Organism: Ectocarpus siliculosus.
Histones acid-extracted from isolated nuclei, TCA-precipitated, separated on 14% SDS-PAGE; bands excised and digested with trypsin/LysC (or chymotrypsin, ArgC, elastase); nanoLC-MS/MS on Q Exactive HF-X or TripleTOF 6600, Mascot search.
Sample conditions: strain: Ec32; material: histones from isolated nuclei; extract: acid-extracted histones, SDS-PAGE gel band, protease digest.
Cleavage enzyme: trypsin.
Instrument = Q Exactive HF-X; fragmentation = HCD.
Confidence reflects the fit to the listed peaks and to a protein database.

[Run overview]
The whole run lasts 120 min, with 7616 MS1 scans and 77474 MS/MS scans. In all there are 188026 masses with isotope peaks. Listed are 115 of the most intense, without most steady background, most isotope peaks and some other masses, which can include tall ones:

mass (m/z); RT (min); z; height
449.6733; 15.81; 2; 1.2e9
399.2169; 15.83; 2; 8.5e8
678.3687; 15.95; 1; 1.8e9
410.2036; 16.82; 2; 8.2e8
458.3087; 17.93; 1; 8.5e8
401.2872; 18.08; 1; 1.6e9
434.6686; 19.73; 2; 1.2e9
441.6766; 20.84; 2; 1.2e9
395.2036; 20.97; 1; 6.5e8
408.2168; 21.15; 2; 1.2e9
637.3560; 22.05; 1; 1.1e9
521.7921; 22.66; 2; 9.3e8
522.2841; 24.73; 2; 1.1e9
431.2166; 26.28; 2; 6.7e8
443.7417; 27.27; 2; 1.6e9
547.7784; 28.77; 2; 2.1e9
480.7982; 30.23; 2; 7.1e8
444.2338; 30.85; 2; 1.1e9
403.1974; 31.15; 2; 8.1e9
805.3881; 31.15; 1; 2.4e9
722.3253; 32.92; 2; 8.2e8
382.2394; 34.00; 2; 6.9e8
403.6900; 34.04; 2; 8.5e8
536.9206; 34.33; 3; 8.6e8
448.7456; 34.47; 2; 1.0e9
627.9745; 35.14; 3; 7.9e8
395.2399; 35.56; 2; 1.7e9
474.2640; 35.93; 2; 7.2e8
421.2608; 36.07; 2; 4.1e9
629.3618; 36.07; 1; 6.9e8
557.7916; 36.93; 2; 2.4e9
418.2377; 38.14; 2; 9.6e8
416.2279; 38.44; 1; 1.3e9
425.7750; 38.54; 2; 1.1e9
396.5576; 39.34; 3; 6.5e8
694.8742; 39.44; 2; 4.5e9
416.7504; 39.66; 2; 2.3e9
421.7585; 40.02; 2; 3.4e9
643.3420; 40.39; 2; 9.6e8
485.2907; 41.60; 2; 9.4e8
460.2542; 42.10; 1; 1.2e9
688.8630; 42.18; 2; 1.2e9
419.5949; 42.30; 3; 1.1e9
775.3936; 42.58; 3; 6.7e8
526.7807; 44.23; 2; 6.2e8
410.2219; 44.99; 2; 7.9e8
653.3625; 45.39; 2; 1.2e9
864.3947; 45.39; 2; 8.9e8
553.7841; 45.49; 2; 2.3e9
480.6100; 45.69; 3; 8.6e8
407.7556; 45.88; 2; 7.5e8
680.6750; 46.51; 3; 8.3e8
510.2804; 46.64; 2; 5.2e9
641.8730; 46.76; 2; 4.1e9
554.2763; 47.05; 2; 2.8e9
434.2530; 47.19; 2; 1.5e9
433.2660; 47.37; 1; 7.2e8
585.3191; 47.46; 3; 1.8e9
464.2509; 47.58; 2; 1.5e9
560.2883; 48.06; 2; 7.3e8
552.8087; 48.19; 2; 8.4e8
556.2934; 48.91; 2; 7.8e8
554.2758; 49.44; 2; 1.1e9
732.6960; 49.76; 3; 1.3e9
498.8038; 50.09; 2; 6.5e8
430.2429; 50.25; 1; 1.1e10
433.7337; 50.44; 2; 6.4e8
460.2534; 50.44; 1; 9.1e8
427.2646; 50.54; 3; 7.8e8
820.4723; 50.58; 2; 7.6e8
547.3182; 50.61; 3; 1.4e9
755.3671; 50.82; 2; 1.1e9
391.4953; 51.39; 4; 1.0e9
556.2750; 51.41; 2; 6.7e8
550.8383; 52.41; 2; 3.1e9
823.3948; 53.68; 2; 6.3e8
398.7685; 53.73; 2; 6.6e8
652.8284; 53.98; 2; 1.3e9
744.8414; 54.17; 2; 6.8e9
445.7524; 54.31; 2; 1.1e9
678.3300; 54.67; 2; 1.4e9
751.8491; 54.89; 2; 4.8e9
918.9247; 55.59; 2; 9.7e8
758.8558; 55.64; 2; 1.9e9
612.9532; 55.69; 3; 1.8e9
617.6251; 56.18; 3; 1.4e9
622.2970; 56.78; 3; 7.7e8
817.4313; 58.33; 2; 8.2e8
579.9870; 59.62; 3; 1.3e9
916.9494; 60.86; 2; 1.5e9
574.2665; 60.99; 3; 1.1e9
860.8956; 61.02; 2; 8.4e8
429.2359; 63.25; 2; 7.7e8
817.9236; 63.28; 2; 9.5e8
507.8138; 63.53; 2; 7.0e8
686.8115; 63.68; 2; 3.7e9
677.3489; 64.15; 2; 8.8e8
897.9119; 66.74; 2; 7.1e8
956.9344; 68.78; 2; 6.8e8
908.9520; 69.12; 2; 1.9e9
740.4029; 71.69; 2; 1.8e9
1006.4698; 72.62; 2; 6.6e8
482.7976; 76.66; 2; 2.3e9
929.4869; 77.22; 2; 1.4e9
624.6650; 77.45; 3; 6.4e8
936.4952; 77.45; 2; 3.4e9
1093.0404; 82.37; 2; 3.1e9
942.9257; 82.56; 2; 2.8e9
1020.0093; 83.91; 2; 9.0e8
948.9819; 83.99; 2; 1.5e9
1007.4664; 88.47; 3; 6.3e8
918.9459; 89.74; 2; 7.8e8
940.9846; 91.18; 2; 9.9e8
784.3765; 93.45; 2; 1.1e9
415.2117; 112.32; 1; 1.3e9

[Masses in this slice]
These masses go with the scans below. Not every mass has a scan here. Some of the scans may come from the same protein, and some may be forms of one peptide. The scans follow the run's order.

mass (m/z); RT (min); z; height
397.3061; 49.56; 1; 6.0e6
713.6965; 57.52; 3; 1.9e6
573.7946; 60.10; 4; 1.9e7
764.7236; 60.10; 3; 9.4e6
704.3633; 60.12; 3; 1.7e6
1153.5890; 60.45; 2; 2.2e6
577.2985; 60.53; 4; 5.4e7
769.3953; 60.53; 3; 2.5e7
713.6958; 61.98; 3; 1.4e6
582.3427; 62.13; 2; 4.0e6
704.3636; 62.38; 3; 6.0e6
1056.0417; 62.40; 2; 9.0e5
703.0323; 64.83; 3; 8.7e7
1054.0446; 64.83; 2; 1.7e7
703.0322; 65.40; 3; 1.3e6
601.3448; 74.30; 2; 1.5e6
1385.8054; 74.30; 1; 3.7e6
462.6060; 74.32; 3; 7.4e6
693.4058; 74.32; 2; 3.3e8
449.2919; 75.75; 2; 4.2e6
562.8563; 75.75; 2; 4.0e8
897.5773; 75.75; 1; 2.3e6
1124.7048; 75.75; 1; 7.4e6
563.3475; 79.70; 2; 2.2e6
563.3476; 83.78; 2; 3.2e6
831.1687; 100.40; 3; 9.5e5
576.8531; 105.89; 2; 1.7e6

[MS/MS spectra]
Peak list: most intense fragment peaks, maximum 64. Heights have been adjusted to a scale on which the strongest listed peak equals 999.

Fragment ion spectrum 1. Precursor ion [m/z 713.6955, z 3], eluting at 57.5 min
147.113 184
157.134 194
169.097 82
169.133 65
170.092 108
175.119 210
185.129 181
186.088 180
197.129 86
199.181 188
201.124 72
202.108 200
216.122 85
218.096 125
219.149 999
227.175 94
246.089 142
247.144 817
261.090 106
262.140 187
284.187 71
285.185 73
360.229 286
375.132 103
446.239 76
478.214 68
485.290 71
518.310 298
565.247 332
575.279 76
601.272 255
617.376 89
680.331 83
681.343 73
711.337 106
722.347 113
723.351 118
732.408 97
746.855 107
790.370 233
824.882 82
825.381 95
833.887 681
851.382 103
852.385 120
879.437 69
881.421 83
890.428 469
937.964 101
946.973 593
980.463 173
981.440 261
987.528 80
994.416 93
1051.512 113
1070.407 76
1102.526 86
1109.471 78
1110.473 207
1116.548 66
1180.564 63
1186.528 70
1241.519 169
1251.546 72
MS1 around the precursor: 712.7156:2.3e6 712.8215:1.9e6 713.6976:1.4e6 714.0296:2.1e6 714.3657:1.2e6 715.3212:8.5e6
Explained peaks:
147.113,y_1
199.181,internal-LL-CO
201.124,internal-LS
219.149,a_2
227.175,internal-LL
247.144,b_2
262.140,y_2
360.229,b_3
478.214,y_4
565.247,y_5
711.337,y_12²⁺
746.855,y_13²⁺
790.370,y_14²⁺
824.882,y_15-H2O²⁺
825.381,y_15-NH3²⁺
833.887,y_15²⁺
881.421,y_16-H2O²⁺
890.428,y_16²⁺
937.964,y_17-H2O²⁺
946.973,y_17²⁺
994.416,y_8
Shortlist:
#1 FVLLSSAAVTRPNW[Dioxidation]SSEDK (good)

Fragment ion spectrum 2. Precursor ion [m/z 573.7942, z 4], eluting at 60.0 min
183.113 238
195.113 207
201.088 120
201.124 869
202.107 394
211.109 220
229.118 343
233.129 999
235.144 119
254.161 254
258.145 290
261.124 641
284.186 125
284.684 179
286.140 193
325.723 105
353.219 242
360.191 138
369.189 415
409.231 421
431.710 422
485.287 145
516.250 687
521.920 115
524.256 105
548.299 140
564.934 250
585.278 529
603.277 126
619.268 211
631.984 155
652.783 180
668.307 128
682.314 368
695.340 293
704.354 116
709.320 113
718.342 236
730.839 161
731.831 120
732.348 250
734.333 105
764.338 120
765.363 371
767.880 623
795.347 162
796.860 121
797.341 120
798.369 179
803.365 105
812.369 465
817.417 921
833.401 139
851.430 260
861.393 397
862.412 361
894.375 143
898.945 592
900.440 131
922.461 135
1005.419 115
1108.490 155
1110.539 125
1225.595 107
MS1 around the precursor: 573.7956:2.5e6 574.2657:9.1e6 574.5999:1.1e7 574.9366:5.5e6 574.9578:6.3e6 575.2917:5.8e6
Explained peaks:
201.124,a_2
211.109,b_2-H2O
229.118,b_2
254.161,y_2-H2O
258.145,a_3
286.140,b_3
360.191,internal-PYV
409.231,y_3
524.256,y_4
631.984,y_16³⁺
718.342,y_12²⁺
767.880,y_13²⁺
817.417,y_14²⁺
898.945,y_15²⁺
Shortlist:
#1 EVGIPYVVVRPC[Carbamidomethyl]GLNDDHPR (good)

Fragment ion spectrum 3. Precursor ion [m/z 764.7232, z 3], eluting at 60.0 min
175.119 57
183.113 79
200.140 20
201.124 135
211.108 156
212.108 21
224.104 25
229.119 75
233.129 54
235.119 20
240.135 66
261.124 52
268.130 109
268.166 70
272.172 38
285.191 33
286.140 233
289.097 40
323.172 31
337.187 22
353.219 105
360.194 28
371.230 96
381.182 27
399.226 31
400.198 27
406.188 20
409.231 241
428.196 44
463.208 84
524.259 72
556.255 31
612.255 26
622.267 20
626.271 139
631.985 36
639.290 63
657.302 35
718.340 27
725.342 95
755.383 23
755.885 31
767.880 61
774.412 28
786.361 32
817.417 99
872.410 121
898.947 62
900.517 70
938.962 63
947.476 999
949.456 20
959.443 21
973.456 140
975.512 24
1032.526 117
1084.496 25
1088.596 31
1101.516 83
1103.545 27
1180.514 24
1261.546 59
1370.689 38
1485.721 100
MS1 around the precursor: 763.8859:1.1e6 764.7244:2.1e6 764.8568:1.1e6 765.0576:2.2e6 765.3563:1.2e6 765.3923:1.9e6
Same neutral mass as scan 2, in a different charge state and at about the same time. Shared peaks include that scan's b_2, b_3, y_3, y_4, y_13²⁺, y_14²⁺ and y_15²⁺.
Explained peaks:
175.119,y_1
201.124,a_2
211.108,b_2-H2O
229.119,b_2
233.129,internal-PY-CO
235.119,internal-HP
261.124,internal-PY
268.130,b_3-H2O
268.166,internal-GIP
272.172,y_2
286.140,b_3
360.194,internal-PYV
371.230,a_4
399.226,b_4
409.231,y_3
428.196,internal-PC[Carbamidomethyl]GL
524.259,y_4
639.290,y_5
767.880,y_13²⁺
817.417,y_14²⁺
898.947,y_15²⁺
938.962,y_16-NH3²⁺
947.476,y_16²⁺
1032.526,y_18²⁺
1180.514,y_10
Shortlist:
#1 EVGIPYVVVRPC[Carbamidomethyl]GLNDDHPR (firm)

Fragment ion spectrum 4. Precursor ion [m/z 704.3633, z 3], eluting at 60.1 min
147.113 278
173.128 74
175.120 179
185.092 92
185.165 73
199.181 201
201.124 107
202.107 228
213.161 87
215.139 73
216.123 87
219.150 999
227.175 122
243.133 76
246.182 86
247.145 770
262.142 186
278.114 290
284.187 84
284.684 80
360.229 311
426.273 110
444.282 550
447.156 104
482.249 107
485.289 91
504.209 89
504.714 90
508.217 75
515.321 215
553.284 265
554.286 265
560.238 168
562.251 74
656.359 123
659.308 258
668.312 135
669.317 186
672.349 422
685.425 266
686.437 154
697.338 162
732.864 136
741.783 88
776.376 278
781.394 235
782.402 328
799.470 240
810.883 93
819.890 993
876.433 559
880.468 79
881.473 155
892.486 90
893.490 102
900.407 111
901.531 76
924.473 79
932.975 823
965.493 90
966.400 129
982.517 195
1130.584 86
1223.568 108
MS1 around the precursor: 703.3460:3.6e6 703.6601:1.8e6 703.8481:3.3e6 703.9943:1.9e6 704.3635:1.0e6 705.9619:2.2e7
Against scan 1, this peptide measures about 28.00 Da lighter. Recurring here: that scan's b_2, b_3, y_1 and y_2. Shifted by that mass, divided by the ion's charge: that scan's y_12²⁺ to 697.338, y_13²⁺ to 732.864, y_14²⁺ to 776.376, y_15²⁺ to 819.890, y_16²⁺ to 876.433.
Explained peaks:
147.113,y_1
173.128,internal-LS-CO
185.165,internal-VL-CO
199.181,internal-LL-CO
201.124,internal-LS
213.161,internal-VL
219.150,a_2
227.175,internal-LL
247.145,b_2
262.142,y_2
278.114,internal-W[Trp->Kynurenin]S
360.229,b_3
697.338,y_12²⁺
732.864,y_13²⁺
776.376,y_14²⁺
810.883,y_15-H2O²⁺
819.890,y_15²⁺
876.433,y_16²⁺
932.975,y_17²⁺
982.517,y_18²⁺
1223.568,y_10
Shortlist:
#1 FVLLSSAAVTRPNW[Trp->Kynurenin]SSEDK (fair)

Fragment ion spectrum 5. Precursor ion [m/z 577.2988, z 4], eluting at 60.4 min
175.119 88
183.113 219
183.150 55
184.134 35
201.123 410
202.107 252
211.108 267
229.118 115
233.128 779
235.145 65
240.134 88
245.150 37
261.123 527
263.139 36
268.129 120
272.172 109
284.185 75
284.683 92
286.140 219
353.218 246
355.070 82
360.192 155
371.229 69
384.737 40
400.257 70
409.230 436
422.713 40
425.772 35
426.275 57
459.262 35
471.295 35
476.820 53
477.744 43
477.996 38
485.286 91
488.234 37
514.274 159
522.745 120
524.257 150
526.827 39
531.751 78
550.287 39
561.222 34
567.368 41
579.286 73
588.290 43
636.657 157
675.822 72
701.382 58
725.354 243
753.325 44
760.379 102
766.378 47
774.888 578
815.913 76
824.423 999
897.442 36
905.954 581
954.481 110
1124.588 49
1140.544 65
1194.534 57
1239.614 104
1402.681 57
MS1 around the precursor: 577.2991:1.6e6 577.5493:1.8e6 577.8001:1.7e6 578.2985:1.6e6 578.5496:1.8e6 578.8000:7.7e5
Compared with scan 3, the neutral mass is about 14.02 Da heavier. Recurring here: that scan's b_2, b_3, y_1, y_2, y_3 and y_4. Shifted by that mass, divided by the ion's charge: scan 3's y_10 to 1194.534, y_13²⁺ to 774.888, y_14²⁺ to 824.423, y_15²⁺ to 905.954, y_16²⁺ to 954.481.
Explained peaks:
175.119,y_1
201.123,a_2
211.108,b_2-H2O
229.118,b_2
233.128,internal-PY-CO
235.145,internal-YV-CO
261.123,internal-PY
263.139,internal-YV
268.129,b_3-H2O
272.172,y_2
286.140,b_3
360.192,internal-PYV
409.230,y_3
459.262,internal-PYVV
524.257,y_4
636.657,y_16³⁺
675.822,y_11²⁺
725.354,y_12²⁺
753.325,y_6
766.378,y_13-NH3²⁺
774.888,y_13²⁺
815.913,y_14-NH3²⁺
824.423,y_14²⁺
897.442,y_15-NH3²⁺
905.954,y_15²⁺
954.481,y_16²⁺
1194.534,y_10
Shortlist:
#1 EVGIPYVVVRPC[Propionamide]GLNDDHPR (fair)

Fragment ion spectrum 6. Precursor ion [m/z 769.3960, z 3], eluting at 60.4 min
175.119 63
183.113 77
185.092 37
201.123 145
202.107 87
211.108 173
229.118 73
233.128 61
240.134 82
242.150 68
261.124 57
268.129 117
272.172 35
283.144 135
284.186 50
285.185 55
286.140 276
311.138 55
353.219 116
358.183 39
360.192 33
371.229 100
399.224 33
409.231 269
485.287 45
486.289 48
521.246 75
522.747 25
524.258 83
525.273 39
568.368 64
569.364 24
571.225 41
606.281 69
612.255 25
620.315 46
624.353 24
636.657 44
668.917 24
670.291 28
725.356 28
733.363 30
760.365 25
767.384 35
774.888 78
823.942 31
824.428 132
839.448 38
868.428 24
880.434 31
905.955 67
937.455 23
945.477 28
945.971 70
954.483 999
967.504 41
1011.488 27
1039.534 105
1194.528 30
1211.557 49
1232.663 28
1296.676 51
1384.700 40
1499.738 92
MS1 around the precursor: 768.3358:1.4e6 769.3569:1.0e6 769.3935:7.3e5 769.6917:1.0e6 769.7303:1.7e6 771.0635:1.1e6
Explained peaks: none made
Shortlist: no reliable match

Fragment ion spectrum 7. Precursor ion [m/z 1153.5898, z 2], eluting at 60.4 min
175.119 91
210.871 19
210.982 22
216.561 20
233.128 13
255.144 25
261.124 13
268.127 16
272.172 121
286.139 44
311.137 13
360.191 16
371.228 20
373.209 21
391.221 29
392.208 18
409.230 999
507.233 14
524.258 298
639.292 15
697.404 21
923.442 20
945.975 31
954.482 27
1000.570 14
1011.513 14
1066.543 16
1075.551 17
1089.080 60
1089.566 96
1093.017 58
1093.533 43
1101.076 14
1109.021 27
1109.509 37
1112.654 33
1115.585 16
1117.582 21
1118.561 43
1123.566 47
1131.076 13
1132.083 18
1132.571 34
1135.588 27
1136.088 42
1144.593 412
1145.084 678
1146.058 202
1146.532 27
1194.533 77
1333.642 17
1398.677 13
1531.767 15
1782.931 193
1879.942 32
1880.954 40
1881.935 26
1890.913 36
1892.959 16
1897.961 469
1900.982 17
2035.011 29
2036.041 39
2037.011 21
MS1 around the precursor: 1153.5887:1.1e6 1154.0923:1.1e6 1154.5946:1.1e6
Compared with scan 3, the neutral mass is about 14.02 Da heavier. Recurring here: that scan's b_3, y_1, y_2, y_3, y_4 and y_5. Shifted by that mass, divided by the ion's charge: that scan's y_10 to 1194.533, y_16²⁺ to 954.482.
Explained peaks:
175.119,y_1
233.128,internal-PY-CO
255.144,y_2-NH3
261.124,internal-PY
268.127,b_3-H2O
272.172,y_2
286.139,b_3
360.191,internal-PYV
391.221,y_3-H2O
392.208,y_3-NH3
409.230,y_3
507.233,y_4-NH3
524.258,y_4
639.292,y_5
923.442,y_8
945.975,y_16-NH3²⁺
954.482,y_16²⁺
1066.543,b_19²⁺
1089.080,y_19²⁺
1112.654,b_10
1144.593,prec-H2O²⁺
1145.084,prec-NH3²⁺
1194.533,y_10
1531.767,y_13-NH3
1782.931,b_16
1879.942,b_17-H2O
1880.954,b_17-NH3
1890.913,y_16-NH3
1897.961,b_17
2035.011,b_18
Shortlist:
#1 EVGIPYVVVRPC[Propionamide]GLNDDHPR (fair)

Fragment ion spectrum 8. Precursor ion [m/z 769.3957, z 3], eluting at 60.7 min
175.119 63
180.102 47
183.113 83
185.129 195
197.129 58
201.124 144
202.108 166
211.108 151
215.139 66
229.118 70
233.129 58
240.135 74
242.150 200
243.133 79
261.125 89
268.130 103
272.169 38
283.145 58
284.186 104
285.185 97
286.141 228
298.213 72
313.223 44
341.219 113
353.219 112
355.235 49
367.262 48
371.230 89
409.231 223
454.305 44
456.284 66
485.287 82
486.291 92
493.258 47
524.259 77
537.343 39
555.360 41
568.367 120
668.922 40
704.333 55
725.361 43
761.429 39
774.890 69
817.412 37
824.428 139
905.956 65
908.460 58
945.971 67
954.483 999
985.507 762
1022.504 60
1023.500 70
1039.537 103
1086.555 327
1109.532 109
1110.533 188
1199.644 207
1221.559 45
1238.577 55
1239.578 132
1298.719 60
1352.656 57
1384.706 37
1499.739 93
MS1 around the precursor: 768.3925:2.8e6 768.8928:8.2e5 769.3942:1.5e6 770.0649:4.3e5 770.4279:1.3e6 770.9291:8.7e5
Explained peaks: none made
Shortlist: no peptide assigned

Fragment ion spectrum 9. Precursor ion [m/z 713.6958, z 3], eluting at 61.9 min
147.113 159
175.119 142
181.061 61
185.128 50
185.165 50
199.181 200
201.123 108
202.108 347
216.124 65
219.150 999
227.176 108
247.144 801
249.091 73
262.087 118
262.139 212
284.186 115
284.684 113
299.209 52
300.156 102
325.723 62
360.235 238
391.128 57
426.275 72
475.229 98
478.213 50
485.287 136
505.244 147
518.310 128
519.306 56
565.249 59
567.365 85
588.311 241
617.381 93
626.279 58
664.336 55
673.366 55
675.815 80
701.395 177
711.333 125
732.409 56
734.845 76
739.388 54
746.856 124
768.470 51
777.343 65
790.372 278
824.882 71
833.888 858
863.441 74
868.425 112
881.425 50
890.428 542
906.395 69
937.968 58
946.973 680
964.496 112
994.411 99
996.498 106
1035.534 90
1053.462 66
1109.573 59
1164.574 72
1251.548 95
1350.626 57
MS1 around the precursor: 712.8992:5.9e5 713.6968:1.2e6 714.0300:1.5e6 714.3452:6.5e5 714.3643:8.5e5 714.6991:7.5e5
The same precursor as scan 1, but 4 min later. Recurring here: that scan's y_5, y_8, y_12²⁺, y_13²⁺, y_14²⁺, y_15²⁺, y_16²⁺ and y_17²⁺.
Explained peaks:
147.113,y_1
199.181,internal-LL-CO
201.123,internal-LS
219.150,a_2
227.176,internal-LL
247.144,b_2
262.139,y_2
478.213,y_4
565.249,y_5
626.279,y_10²⁺
675.815,y_11²⁺
711.333,y_12²⁺
746.856,y_13²⁺
790.372,y_14²⁺
824.882,y_15-H2O²⁺
833.888,y_15²⁺
881.425,y_16-H2O²⁺
890.428,y_16²⁺
937.968,y_17-H2O²⁺
946.973,y_17²⁺
994.411,y_8
996.498,y_18²⁺
1251.548,y_10
1350.626,y_11
Shortlist:
#1 FVLLSSAAVTRPNW[Dioxidation]SSEDK (good)

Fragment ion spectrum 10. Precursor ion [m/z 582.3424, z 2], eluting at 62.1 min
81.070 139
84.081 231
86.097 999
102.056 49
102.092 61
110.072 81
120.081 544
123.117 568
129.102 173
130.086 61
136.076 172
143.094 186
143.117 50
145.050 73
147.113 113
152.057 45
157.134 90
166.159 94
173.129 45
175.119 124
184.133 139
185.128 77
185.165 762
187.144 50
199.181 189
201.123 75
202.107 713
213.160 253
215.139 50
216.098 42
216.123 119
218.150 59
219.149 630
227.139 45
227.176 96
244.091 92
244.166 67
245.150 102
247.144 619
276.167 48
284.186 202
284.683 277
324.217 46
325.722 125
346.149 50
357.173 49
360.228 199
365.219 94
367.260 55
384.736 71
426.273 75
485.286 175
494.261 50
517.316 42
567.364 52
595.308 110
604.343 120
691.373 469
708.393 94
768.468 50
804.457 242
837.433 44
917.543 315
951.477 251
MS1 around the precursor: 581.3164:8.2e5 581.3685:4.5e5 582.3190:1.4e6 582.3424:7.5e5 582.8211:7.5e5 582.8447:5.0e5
Explained peaks:
86.097,imm L/I
120.081,imm F
175.119,y_1
219.149,a_2
247.144,b_2
276.167,y_2
360.228,b_3
604.343,y_6
691.373,y_7
804.457,y_8
917.543,y_9
Shortlist:
#1 FVLLSSAAVTR (firm)

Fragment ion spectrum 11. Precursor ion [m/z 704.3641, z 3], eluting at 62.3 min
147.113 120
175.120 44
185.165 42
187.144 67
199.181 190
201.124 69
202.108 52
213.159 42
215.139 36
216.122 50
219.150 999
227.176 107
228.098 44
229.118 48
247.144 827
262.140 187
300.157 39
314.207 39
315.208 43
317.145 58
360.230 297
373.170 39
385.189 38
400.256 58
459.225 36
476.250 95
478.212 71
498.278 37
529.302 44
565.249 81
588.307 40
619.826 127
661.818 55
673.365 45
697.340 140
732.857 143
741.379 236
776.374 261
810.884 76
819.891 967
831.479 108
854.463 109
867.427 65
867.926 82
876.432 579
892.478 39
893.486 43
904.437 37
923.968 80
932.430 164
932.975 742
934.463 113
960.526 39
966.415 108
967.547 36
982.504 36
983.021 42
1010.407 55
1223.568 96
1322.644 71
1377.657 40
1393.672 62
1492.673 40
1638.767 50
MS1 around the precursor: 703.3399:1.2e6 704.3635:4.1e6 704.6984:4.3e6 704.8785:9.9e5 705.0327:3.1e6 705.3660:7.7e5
Compared with scan 1, the neutral mass is about 27.99 Da lighter. Shared peaks include that scan's b_2, b_3, y_1, y_2, y_4 and y_5. Shifted by that mass, divided by the ion's charge: scan 1's y_8 to 966.415, y_12²⁺ to 697.340, y_13²⁺ to 732.857, y_14²⁺ to 776.374, y_15²⁺ to 819.891.
Explained peaks:
147.113,y_1
185.165,internal-VL-CO
199.181,internal-LL-CO
201.124,internal-LS
213.159,internal-VL
219.150,a_2
227.176,internal-LL
247.144,b_2
262.140,y_2
314.207,internal-LLS
317.145,internal-SSAA
360.230,b_3
373.170,y_3-H2O
478.212,y_4
565.249,y_5
661.818,y_11²⁺
697.340,y_12²⁺
732.857,y_13²⁺
776.374,y_14²⁺
810.884,y_15-H2O²⁺
819.891,y_15²⁺
867.427,y_16-H2O²⁺
867.926,y_16-NH3²⁺
876.432,y_16²⁺
923.968,y_17-H2O²⁺
932.975,y_17²⁺
966.415,y_8
982.504,y_18²⁺
1223.568,y_10
1322.644,y_11
1393.672,y_12
1638.767,y_15
Shortlist:
#1 FVLLSSAAVTRPNW[Trp->Kynurenin]SSEDK (good)

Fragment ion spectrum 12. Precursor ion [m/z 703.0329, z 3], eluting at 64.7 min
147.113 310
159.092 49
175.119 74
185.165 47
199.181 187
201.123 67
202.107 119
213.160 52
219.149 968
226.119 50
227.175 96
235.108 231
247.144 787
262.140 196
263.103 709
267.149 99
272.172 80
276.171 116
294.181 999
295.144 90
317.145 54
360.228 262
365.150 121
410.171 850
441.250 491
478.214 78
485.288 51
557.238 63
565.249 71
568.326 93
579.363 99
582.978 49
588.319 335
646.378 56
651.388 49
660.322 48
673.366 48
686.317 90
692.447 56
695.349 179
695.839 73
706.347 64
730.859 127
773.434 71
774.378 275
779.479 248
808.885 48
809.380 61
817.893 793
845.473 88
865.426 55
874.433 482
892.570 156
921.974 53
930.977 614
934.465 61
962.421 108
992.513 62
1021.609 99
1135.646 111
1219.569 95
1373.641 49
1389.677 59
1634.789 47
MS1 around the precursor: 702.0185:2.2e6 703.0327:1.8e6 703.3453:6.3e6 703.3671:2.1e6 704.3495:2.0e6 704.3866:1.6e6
Against scan 11, this peptide measures about 3.99 Da lighter. Recurring here: scan 11's b_2, b_3, y_1, y_2, y_4 and y_5. Shifted by that mass, divided by the ion's charge: that scan's y_8 to 962.421, y_10 to 1219.569, y_12 to 1389.677, y_12²⁺ to 695.349, y_13²⁺ to 730.859.
Explained peaks:
147.113,y_1
159.092,imm W
185.165,internal-VL-CO
199.181,internal-LL-CO
201.123,internal-LS
213.160,internal-VL
219.149,a_2
227.175,internal-LL
247.144,b_2
262.140,y_2
317.145,internal-SSAA
360.228,b_3
478.214,y_4
565.249,y_5
695.349,y_12²⁺
730.859,y_13²⁺
774.378,y_14²⁺
808.885,y_15-H2O²⁺
809.380,y_15-NH3²⁺
817.893,y_15²⁺
865.426,y_16-H2O²⁺
874.433,y_16²⁺
921.974,y_17-H2O²⁺
930.977,y_17²⁺
962.421,y_8
1219.569,y_10
1389.677,y_12
1634.789,y_15
Shortlist:
#1 FVLLSSAAVTRPNWSSEDK (firm)

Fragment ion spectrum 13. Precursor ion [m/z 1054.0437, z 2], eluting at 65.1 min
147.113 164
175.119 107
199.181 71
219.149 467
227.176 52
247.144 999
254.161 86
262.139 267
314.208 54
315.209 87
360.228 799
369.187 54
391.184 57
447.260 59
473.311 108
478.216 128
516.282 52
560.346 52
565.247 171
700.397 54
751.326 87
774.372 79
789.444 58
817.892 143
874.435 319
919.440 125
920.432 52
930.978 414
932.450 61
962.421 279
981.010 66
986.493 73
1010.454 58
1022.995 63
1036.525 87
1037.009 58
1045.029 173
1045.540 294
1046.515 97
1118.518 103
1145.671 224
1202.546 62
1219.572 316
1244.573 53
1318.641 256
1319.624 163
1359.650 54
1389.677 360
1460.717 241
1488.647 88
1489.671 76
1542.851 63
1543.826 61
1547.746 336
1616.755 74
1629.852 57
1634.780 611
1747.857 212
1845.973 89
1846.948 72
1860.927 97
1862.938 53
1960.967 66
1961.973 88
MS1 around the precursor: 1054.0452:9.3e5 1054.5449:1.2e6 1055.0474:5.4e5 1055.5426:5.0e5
Same neutral mass as scan 12, at another charge and at about the same time. The peaks in common include scan 12's y_8, y_10, y_12, y_14²⁺, y_15, y_15²⁺, y_16²⁺ and y_17²⁺.
Explained peaks:
147.113,y_1
199.181,internal-LL-CO
219.149,a_2
227.176,internal-LL
247.144,b_2
254.161,internal-RP
262.139,y_2
314.208,internal-LLS
360.228,b_3
391.184,y_3
473.311,b_4
478.216,y_4
560.346,b_5
565.247,y_5
700.397,b_7-H2O
751.326,y_6
774.372,y_14²⁺
789.444,b_8
817.892,y_15²⁺
874.435,y_16²⁺
930.978,y_17²⁺
962.421,y_8
1045.029,prec-H2O²⁺
1045.540,prec-NH3²⁺
1118.518,y_9
1145.671,b_11
1202.546,y_10-NH3
1219.572,y_10
1318.641,y_11
1389.677,y_12
1460.717,y_13
1542.851,b_14
1547.746,y_14
1616.755,y_15-H2O
1634.780,y_15
1747.857,y_16
1845.973,b_17
1860.927,y_17
1960.967,b_18
1961.973,b_18 isotope
Shortlist:
#1 FVLLSSAAVTRPNWSSEDK (firm)

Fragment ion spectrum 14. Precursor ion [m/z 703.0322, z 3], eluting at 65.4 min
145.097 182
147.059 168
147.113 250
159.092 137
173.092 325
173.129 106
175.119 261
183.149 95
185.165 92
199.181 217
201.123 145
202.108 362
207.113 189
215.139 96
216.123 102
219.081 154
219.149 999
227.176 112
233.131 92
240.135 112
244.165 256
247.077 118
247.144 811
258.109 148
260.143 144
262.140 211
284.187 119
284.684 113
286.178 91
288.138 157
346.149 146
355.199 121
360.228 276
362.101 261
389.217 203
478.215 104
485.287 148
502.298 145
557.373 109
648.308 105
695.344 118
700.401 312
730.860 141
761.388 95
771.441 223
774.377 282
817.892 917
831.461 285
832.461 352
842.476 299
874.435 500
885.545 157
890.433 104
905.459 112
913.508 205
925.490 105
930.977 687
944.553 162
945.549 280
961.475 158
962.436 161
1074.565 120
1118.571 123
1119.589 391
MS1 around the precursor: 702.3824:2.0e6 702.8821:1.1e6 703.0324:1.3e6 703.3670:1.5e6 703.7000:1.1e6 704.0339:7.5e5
The same neutral mass as scan 13, in a different charge state and at about the same time. Recurring here: that scan's b_3, y_1, y_2, y_4, y_14²⁺, y_15²⁺, y_16²⁺ and y_17²⁺.
Explained peaks:
147.113,y_1
159.092,imm W
173.129,internal-LS-CO
199.181,internal-LL-CO
201.123,internal-LS
219.149,a_2
227.176,internal-LL
247.144,b_2
262.140,y_2
360.228,b_3
478.215,y_4
695.344,y_12²⁺
700.401,b_7-H2O
730.860,y_13²⁺
771.441,b_8-H2O
774.377,y_14²⁺
817.892,y_15²⁺
874.435,y_16²⁺
930.977,y_17²⁺
Shortlist:
#1 FVLLSSAAVTRPNWSSEDK (firm)

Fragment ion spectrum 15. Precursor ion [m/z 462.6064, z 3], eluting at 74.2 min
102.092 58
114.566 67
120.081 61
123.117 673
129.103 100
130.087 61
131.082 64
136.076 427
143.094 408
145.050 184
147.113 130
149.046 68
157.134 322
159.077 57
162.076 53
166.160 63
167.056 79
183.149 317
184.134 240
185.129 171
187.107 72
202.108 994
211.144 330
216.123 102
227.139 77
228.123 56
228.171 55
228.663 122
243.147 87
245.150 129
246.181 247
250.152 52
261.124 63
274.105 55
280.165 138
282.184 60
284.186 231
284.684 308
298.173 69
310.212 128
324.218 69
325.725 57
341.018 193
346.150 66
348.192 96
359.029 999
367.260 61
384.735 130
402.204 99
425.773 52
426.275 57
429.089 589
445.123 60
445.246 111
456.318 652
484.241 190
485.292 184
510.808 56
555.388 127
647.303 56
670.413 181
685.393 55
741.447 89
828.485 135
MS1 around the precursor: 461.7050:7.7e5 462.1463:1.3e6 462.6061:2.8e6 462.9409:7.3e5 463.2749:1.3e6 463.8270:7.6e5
Explained peaks:
129.103,y_1-H2O
130.087,y_1-NH3
136.076,imm Y
147.113,y_1
157.134,a_2
185.129,b_2
228.171,y_2-H2O
228.663,y_4²⁺
246.181,y_2
274.105,internal-SAD
310.212,internal-VPI
348.192,b_3
445.246,b_4
456.318,y_4
484.241,internal-PLSAD
510.808,y_10-H2O²⁺
555.388,y_5
670.413,y_6
741.447,y_7
828.485,y_8
Shortlist:
#1 ALYPLSADVPIVK (firm)

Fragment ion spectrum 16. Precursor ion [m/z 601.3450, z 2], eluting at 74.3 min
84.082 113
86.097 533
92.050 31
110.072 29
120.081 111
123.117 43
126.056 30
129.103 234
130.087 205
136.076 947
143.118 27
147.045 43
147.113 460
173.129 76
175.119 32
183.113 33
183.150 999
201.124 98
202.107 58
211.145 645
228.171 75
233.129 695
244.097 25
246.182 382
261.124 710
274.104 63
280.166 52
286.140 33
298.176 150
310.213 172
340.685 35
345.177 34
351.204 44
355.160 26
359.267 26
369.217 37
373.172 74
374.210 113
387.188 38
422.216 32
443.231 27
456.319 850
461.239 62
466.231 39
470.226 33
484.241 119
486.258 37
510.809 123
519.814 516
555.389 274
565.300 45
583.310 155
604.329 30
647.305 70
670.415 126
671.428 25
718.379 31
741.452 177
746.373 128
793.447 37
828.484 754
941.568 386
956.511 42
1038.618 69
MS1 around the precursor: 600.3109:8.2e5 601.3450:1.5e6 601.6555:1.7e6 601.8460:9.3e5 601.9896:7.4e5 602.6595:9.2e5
Compared with scan 15, the neutral mass is about 184.12 Da lighter. The two peak together, so the shorter may have broken off the longer in the ion source. Recurring here: that scan's y_1, y_2, y_4, y_5, y_6, y_7 and y_8. Shifted by that mass: scan 15's b_4 to 261.124 (b_2 here).
Explained peaks:
84.082,imm K-NH3
86.097,imm L/I
129.103,y_1-H2O
130.087,y_1-NH3
136.076,imm Y
147.113,y_1
173.129,internal-LS-CO
183.113,internal-LS-H2O
183.150,internal-PL-CO
201.124,internal-LS
211.145,internal-PL
228.171,y_2-H2O
233.129,a_2
246.182,y_2
261.124,b_2
274.104,internal-SAD
280.166,internal-PLS-H2O
286.140,internal-ADV
298.176,internal-PLS
310.213,internal-VPI
359.267,y_3
373.172,internal-SADV
374.210,b_3
387.188,internal-LSAD
443.231,b_4-H2O
456.319,y_4
461.239,b_4
484.241,internal-PLSAD
510.809,y_10-H2O²⁺
519.814,y_10²⁺
555.389,y_5
583.310,internal-PLSADV
647.305,b_6
670.415,y_6
718.379,a_7
741.452,y_7
746.373,b_7
828.484,y_8
941.568,y_9
956.511,b_9
1038.618,y_10
Shortlist:
#1 YPLSADVPIVK (firm)

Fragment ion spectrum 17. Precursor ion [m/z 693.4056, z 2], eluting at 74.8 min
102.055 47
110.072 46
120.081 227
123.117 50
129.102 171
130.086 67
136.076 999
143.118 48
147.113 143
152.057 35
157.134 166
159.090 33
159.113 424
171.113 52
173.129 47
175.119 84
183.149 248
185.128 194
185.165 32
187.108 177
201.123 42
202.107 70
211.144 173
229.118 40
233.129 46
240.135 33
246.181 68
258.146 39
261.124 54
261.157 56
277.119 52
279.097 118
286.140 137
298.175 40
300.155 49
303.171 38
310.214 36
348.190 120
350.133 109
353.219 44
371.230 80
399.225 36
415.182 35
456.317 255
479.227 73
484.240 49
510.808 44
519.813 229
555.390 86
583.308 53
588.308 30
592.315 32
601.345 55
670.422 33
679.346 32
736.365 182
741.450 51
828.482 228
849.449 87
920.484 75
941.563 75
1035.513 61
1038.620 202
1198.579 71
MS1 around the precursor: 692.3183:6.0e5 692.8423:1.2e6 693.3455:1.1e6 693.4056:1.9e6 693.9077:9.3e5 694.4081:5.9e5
Same neutral mass as scan 15, at another charge. Shared peaks include that scan's b_2, b_3, y_1, y_2, y_4, y_5, y_7 and y_8.
Explained peaks:
129.102,y_1-H2O
130.086,y_1-NH3
136.076,imm Y
147.113,y_1
157.134,a_2
173.129,internal-LS-CO
183.149,internal-PL-CO
185.128,b_2
201.123,internal-LS
211.144,internal-PL
233.129,internal-YP-CO
246.181,y_2
261.124,internal-YP
286.140,internal-ADV
298.175,internal-PLS
310.214,internal-VPI
348.190,b_3
371.230,y_7²⁺
456.317,y_4
484.240,internal-PLSAD
510.808,y_10-H2O²⁺
519.813,y_10²⁺
555.390,y_5
583.308,internal-PLSADV
601.345,y_11²⁺
741.450,y_7
828.482,y_8
941.563,y_9
1038.620,y_10
Shortlist:
#1 ALYPLSADVPIVK (firm)
Apparently also in the isolation window: SVYDALGSIMSNK (2+, m/z 692.84): b_2 187.108, y_2 261.157, y_4 479.227, y_5 592.315, y_6 679.346, y_7 736.365, y_8 849.449, y_9 920.484, y_10 1035.513, y_11 1198.579

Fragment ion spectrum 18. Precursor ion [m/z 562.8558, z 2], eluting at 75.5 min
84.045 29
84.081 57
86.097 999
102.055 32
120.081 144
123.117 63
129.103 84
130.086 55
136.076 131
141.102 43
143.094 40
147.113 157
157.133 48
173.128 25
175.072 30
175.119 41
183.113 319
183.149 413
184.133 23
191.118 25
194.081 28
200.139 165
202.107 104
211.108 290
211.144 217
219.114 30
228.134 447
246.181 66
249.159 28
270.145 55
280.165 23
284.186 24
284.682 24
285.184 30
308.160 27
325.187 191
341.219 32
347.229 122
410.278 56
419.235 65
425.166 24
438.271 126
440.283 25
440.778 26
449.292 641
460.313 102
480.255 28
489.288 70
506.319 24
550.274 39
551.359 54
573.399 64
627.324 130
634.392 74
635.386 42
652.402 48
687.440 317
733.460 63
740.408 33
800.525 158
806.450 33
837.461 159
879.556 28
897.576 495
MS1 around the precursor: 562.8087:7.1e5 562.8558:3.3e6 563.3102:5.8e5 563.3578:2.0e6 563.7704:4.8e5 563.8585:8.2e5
Explained peaks:
84.081,imm K-NH3
86.097,imm L/I
129.103,y_1-H2O
130.086,y_1-NH3
147.113,y_1
183.149,internal-PL-CO
200.139,a_2
211.108,b_2-NH3
211.144,internal-PL
228.134,b_2
246.181,y_2
308.160,b_3-NH3
325.187,b_3
341.219,internal-LNI
347.229,y_3
410.278,a_4
438.271,b_4
440.283,y_8-H2O²⁺
440.778,y_8-NH3²⁺
449.292,y_8²⁺
460.313,y_4
506.319,y_9²⁺
551.359,internal-PLNIL
573.399,y_5
652.402,internal-PLNILT
687.440,y_6
800.525,y_7
897.576,y_8
Shortlist:
#1 LNPLNILTVK (firm)

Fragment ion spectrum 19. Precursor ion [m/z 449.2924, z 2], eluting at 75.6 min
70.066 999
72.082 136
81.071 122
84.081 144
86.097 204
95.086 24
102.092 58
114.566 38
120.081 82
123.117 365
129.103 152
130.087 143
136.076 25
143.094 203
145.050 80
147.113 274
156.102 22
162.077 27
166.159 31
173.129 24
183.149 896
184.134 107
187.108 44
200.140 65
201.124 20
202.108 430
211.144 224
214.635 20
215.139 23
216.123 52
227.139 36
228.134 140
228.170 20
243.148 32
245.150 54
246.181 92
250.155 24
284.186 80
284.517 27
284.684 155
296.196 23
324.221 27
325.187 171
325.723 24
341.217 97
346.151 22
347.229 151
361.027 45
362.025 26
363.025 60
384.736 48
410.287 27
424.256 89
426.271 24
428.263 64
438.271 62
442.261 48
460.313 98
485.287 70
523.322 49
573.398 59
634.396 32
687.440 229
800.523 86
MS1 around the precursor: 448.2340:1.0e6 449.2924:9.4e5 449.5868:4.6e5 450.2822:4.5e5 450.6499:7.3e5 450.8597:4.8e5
Compared with scan 18, the neutral mass is about 227.13 Da lighter. The two peak together, so the shorter may have broken off the longer in the ion source. Shared peaks include scan 18's y_1, y_2, y_3, y_4, y_5, y_6 and y_7. Shifted by that mass: that scan's b_4 to 211.144 (b_2 here).
Explained peaks:
70.066,imm P
72.082,imm V
84.081,imm K-NH3
86.097,imm L/I
129.103,y_1-H2O
130.087,y_1-NH3
147.113,y_1
173.129,internal-TV-CO
183.149,a_2
200.140,internal-LN-CO
201.124,internal-TV
211.144,b_2
215.139,internal-LT
228.134,internal-LN
228.170,y_2-H2O
246.181,y_2
325.187,b_3
341.217,internal-LNI
347.229,y_3
438.271,b_4
460.313,y_4
573.398,y_5
634.396,b_6-H2O
687.440,y_6
800.523,y_7
Shortlist:
#1 PLNILTVK (firm)

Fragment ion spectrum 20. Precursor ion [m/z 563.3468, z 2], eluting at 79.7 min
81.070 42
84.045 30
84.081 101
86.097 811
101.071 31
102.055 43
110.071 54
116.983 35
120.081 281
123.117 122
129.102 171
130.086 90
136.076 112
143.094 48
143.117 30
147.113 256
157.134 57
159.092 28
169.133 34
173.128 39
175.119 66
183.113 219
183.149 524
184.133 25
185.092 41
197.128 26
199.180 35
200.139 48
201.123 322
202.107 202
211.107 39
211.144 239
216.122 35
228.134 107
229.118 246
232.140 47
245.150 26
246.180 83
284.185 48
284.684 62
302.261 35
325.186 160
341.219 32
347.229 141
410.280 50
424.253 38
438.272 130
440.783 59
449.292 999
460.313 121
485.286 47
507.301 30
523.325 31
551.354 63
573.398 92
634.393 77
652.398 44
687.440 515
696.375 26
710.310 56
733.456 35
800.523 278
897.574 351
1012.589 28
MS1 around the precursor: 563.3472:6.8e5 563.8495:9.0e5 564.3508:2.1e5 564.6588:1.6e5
Against scan 18, this peptide measures about 0.98 Da heavier. Shared peaks include scan 18's y_2, y_3, y_4, y_5, y_6, y_7, y_8 and y_8²⁺. Moved by the same mass: that scan's b_2 to 229.118.
Explained peaks:
84.081,imm K-NH3
86.097,imm L/I
129.102,y_1-H2O
130.086,y_1-NH3
147.113,y_1
183.149,internal-PL-CO
200.139,internal-LN-CO
201.123,a_2
211.107,b_2-H2O
211.144,internal-PL
228.134,internal-LN
229.118,b_2
246.180,y_2
325.186,internal-PLN
341.219,internal-LNI
347.229,y_3
438.272,internal-PLNI
440.783,y_8-NH3²⁺
449.292,y_8²⁺
460.313,y_4
551.354,internal-PLNIL
573.398,y_5
652.398,internal-PLNILT
687.440,y_6
800.523,y_7
897.574,y_8
Shortlist:
#1 LN[Deamidated]PLNILTVK (firm)

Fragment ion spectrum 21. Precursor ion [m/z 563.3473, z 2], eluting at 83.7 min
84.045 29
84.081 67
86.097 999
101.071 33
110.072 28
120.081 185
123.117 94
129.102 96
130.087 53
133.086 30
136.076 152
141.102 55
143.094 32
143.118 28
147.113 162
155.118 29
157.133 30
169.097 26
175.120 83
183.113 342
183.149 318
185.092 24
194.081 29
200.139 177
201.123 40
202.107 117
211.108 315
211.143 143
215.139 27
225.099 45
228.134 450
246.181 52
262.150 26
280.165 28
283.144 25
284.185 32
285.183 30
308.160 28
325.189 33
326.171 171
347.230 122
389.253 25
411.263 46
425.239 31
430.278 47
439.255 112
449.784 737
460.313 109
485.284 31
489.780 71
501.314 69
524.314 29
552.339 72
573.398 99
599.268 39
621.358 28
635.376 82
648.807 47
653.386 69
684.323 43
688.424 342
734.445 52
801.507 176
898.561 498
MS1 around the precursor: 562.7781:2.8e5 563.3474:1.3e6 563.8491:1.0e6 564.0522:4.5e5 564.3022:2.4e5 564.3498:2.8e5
Same precursor as scan 20, but 4 min later. A modification may sit on another residue here, which would move the fragments between the two sites. Recurring here: that scan's y_1, y_2, y_3, y_4 and y_5.
Explained peaks:
84.081,imm K-NH3
86.097,imm L/I
129.102,y_1-H2O
130.087,y_1-NH3
147.113,y_1
183.113,internal-TV-H2O
183.149,internal-PL-CO
200.139,a_2
201.123,internal-TV
211.108,b_2-NH3
211.143,internal-PL
215.139,internal-LT
228.134,b_2
246.181,y_2
308.160,b_3-NH3
325.189,b_3
326.171,internal-PLN[Deamidated]
347.230,y_3
439.255,internal-PLN[Deamidated]I
449.784,y_8²⁺
460.313,y_4
552.339,internal-PLN[Deamidated]IL
573.398,y_5
653.386,internal-PLN[Deamidated]ILT
688.424,y_6
801.507,y_7
898.561,y_8
Shortlist:
#1 LNPLN[Deamidated]ILTVK (firm)

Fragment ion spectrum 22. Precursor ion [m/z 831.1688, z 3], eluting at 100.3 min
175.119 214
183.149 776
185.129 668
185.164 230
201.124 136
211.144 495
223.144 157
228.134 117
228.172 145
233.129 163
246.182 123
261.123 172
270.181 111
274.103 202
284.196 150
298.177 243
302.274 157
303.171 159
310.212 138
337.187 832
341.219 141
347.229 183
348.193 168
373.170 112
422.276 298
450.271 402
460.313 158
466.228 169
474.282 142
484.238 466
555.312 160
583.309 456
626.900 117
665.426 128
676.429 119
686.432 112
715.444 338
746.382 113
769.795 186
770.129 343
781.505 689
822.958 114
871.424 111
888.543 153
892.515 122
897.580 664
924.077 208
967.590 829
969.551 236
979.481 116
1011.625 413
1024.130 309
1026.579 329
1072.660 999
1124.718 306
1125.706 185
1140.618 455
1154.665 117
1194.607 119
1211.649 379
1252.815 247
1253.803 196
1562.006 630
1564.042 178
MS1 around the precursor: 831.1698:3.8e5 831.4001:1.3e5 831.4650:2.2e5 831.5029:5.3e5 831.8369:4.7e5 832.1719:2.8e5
Compared with scan 15, the neutral mass is about 1105.69 Da heavier. The peaks in common include scan 15's b_2, b_3 and y_2. Shifted by that mass, divided by the ion's charge: scan 15's y_1 to 1252.815 (y_11 here), y_4 to 1562.006 (y_14 here), y_4²⁺ to 781.505 (y_14²⁺ here).
Explained peaks:
183.149,internal-PL-CO
185.129,b_2
201.124,internal-LS
211.144,internal-PL
228.134,internal-LN
228.172,y_2-H2O
233.129,internal-YP-CO
246.182,y_2
261.123,internal-YP
274.103,internal-SAD
298.177,internal-PLS
310.212,internal-VPI
341.219,internal-LNI
347.229,y_3
348.193,b_3
373.170,internal-SADV
460.313,y_4
484.238,internal-PLSAD
583.309,internal-PLSADV
626.900,y_11²⁺
676.429,y_12²⁺
715.444,y_20³⁺
769.795,y_21³⁺
770.129,y_21³⁺ isotope
781.505,y_14²⁺
888.543,y_16²⁺
897.580,y_8
924.077,y_17²⁺
967.590,y_18²⁺
1011.625,y_9
1024.130,y_19²⁺
1072.660,y_20²⁺
1124.718,y_10
1140.618,b_11
1252.815,y_11
1562.006,y_14
Shortlist:
#1 ALYPLSADVPIVKLNPLNILTVK (firm)

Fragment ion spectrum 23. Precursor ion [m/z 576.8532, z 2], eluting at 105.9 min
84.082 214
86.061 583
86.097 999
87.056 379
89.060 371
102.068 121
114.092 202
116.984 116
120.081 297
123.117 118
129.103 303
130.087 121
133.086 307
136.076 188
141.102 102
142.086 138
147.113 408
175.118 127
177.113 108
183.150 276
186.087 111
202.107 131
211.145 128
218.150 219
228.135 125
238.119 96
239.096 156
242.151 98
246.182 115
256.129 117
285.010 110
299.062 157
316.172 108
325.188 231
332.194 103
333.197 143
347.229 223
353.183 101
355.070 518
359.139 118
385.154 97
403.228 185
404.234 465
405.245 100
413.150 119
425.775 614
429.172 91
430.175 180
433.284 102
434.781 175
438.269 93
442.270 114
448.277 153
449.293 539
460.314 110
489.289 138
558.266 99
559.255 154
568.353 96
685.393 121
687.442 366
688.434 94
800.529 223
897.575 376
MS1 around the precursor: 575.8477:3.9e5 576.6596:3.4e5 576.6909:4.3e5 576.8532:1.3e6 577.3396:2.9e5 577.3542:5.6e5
Relative to scan 18, this peptide measures about 27.99 Da heavier. Shared peaks include scan 18's y_1, y_2, y_3, y_4, y_6, y_7, y_8 and y_8²⁺. Shifted by that mass: that scan's b_2 to 256.129, b_3 to 353.183.
Explained peaks:
84.082,imm K-NH3
86.097,imm L/I
87.056,imm N
114.092,a_1
129.103,y_1-H2O
130.087,y_1-NH3
142.086,b_1
147.113,y_1
228.135,a_2
238.119,b_2-H2O
246.182,y_2
256.129,b_2
325.188,a_3
347.229,y_3
353.183,b_3
438.269,internal-PLNI
442.270,internal-NILT
449.293,y_8²⁺
460.314,y_4
687.442,y_6
800.529,y_7
897.575,y_8
Shortlist:
#1 [Formyl]-LNPLNILTVK (good)

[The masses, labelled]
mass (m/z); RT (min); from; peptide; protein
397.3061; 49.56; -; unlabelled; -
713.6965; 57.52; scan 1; FVLLSSAAVTRPNW[Dioxidation]SSEDK; NAD(P)-binding domain-containing protein (D7FIH3)
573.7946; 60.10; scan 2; EVGIPYVVVRPC[Carbamidomethyl]GLNDDHPR; NAD(P)-binding domain-containing protein (D7FIH3)
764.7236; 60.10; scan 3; EVGIPYVVVRPC[Carbamidomethyl]GLNDDHPR; NAD(P)-binding domain-containing protein (D7FIH3)
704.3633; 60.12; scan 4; FVLLSSAAVTRPNW[Trp->Kynurenin]SSEDK (uncertain); NAD(P)-binding domain-containing protein (D7FIH3), if the peptide is right
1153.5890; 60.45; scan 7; EVGIPYVVVRPC[Propionamide]GLNDDHPR (uncertain); NAD(P)-binding domain-containing protein (D7FIH3), if the peptide is right
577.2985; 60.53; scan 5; EVGIPYVVVRPC[Propionamide]GLNDDHPR (uncertain); NAD(P)-binding domain-containing protein (D7FIH3), if the peptide is right
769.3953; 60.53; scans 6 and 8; unlabelled; -
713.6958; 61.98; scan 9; FVLLSSAAVTRPNW[Dioxidation]SSEDK; NAD(P)-binding domain-containing protein (D7FIH3)
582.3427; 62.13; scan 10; FVLLSSAAVTR; NAD(P)-binding domain-containing protein (D7FIH3)
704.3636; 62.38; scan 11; FVLLSSAAVTRPNW[Trp->Kynurenin]SSEDK; NAD(P)-binding domain-containing protein (D7FIH3)
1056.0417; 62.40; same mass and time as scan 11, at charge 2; FVLLSSAAVTRPNW[Trp->Kynurenin]SSEDK; NAD(P)-binding domain-containing protein (D7FIH3)
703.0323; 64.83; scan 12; FVLLSSAAVTRPNWSSEDK; NAD(P)-binding domain-containing protein (D7FIH3)
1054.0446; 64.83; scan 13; FVLLSSAAVTRPNWSSEDK; NAD(P)-binding domain-containing protein (D7FIH3)
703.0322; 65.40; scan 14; FVLLSSAAVTRPNWSSEDK; NAD(P)-binding domain-containing protein (D7FIH3)
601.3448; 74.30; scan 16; YPLSADVPIVK; NAD(P)-binding domain-containing protein (D7FIH3)
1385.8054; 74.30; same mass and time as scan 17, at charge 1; ALYPLSADVPIVK; NAD(P)-binding domain-containing protein (D7FIH3)
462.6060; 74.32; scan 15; ALYPLSADVPIVK; NAD(P)-binding domain-containing protein (D7FIH3)
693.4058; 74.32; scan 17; ALYPLSADVPIVK; NAD(P)-binding domain-containing protein (D7FIH3)
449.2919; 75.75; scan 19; PLNILTVK; NAD(P)-binding domain-containing protein (D7FIH3)
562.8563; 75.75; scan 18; LNPLNILTVK; NAD(P)-binding domain-containing protein (D7FIH3)
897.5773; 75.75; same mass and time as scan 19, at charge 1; PLNILTVK; NAD(P)-binding domain-containing protein (D7FIH3)
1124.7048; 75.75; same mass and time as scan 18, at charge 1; LNPLNILTVK; NAD(P)-binding domain-containing protein (D7FIH3)
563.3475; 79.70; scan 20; LN[Deamidated]PLNILTVK; NAD(P)-binding domain-containing protein (D7FIH3)
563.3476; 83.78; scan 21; LNPLN[Deamidated]ILTVK; NAD(P)-binding domain-containing protein (D7FIH3)
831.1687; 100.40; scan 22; ALYPLSADVPIVKLNPLNILTVK; NAD(P)-binding domain-containing protein (D7FIH3)
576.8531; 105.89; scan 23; [Formyl]-LNPLNILTVK; NAD(P)-binding domain-containing protein (D7FIH3)

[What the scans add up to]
- Scans 1, 2, 3, 9, 10, 11, 12, 13, 14, 15, 16, 17, 18, 19, 20, 21, 22 and 23: 8 peptides of NAD(P)-binding domain-containing protein (Esi_0120_0054, D7FIH3). These scans cover residues 748-789 and 798-817 of its 928 residues. Scans 4, 5 and 7 may belong here too.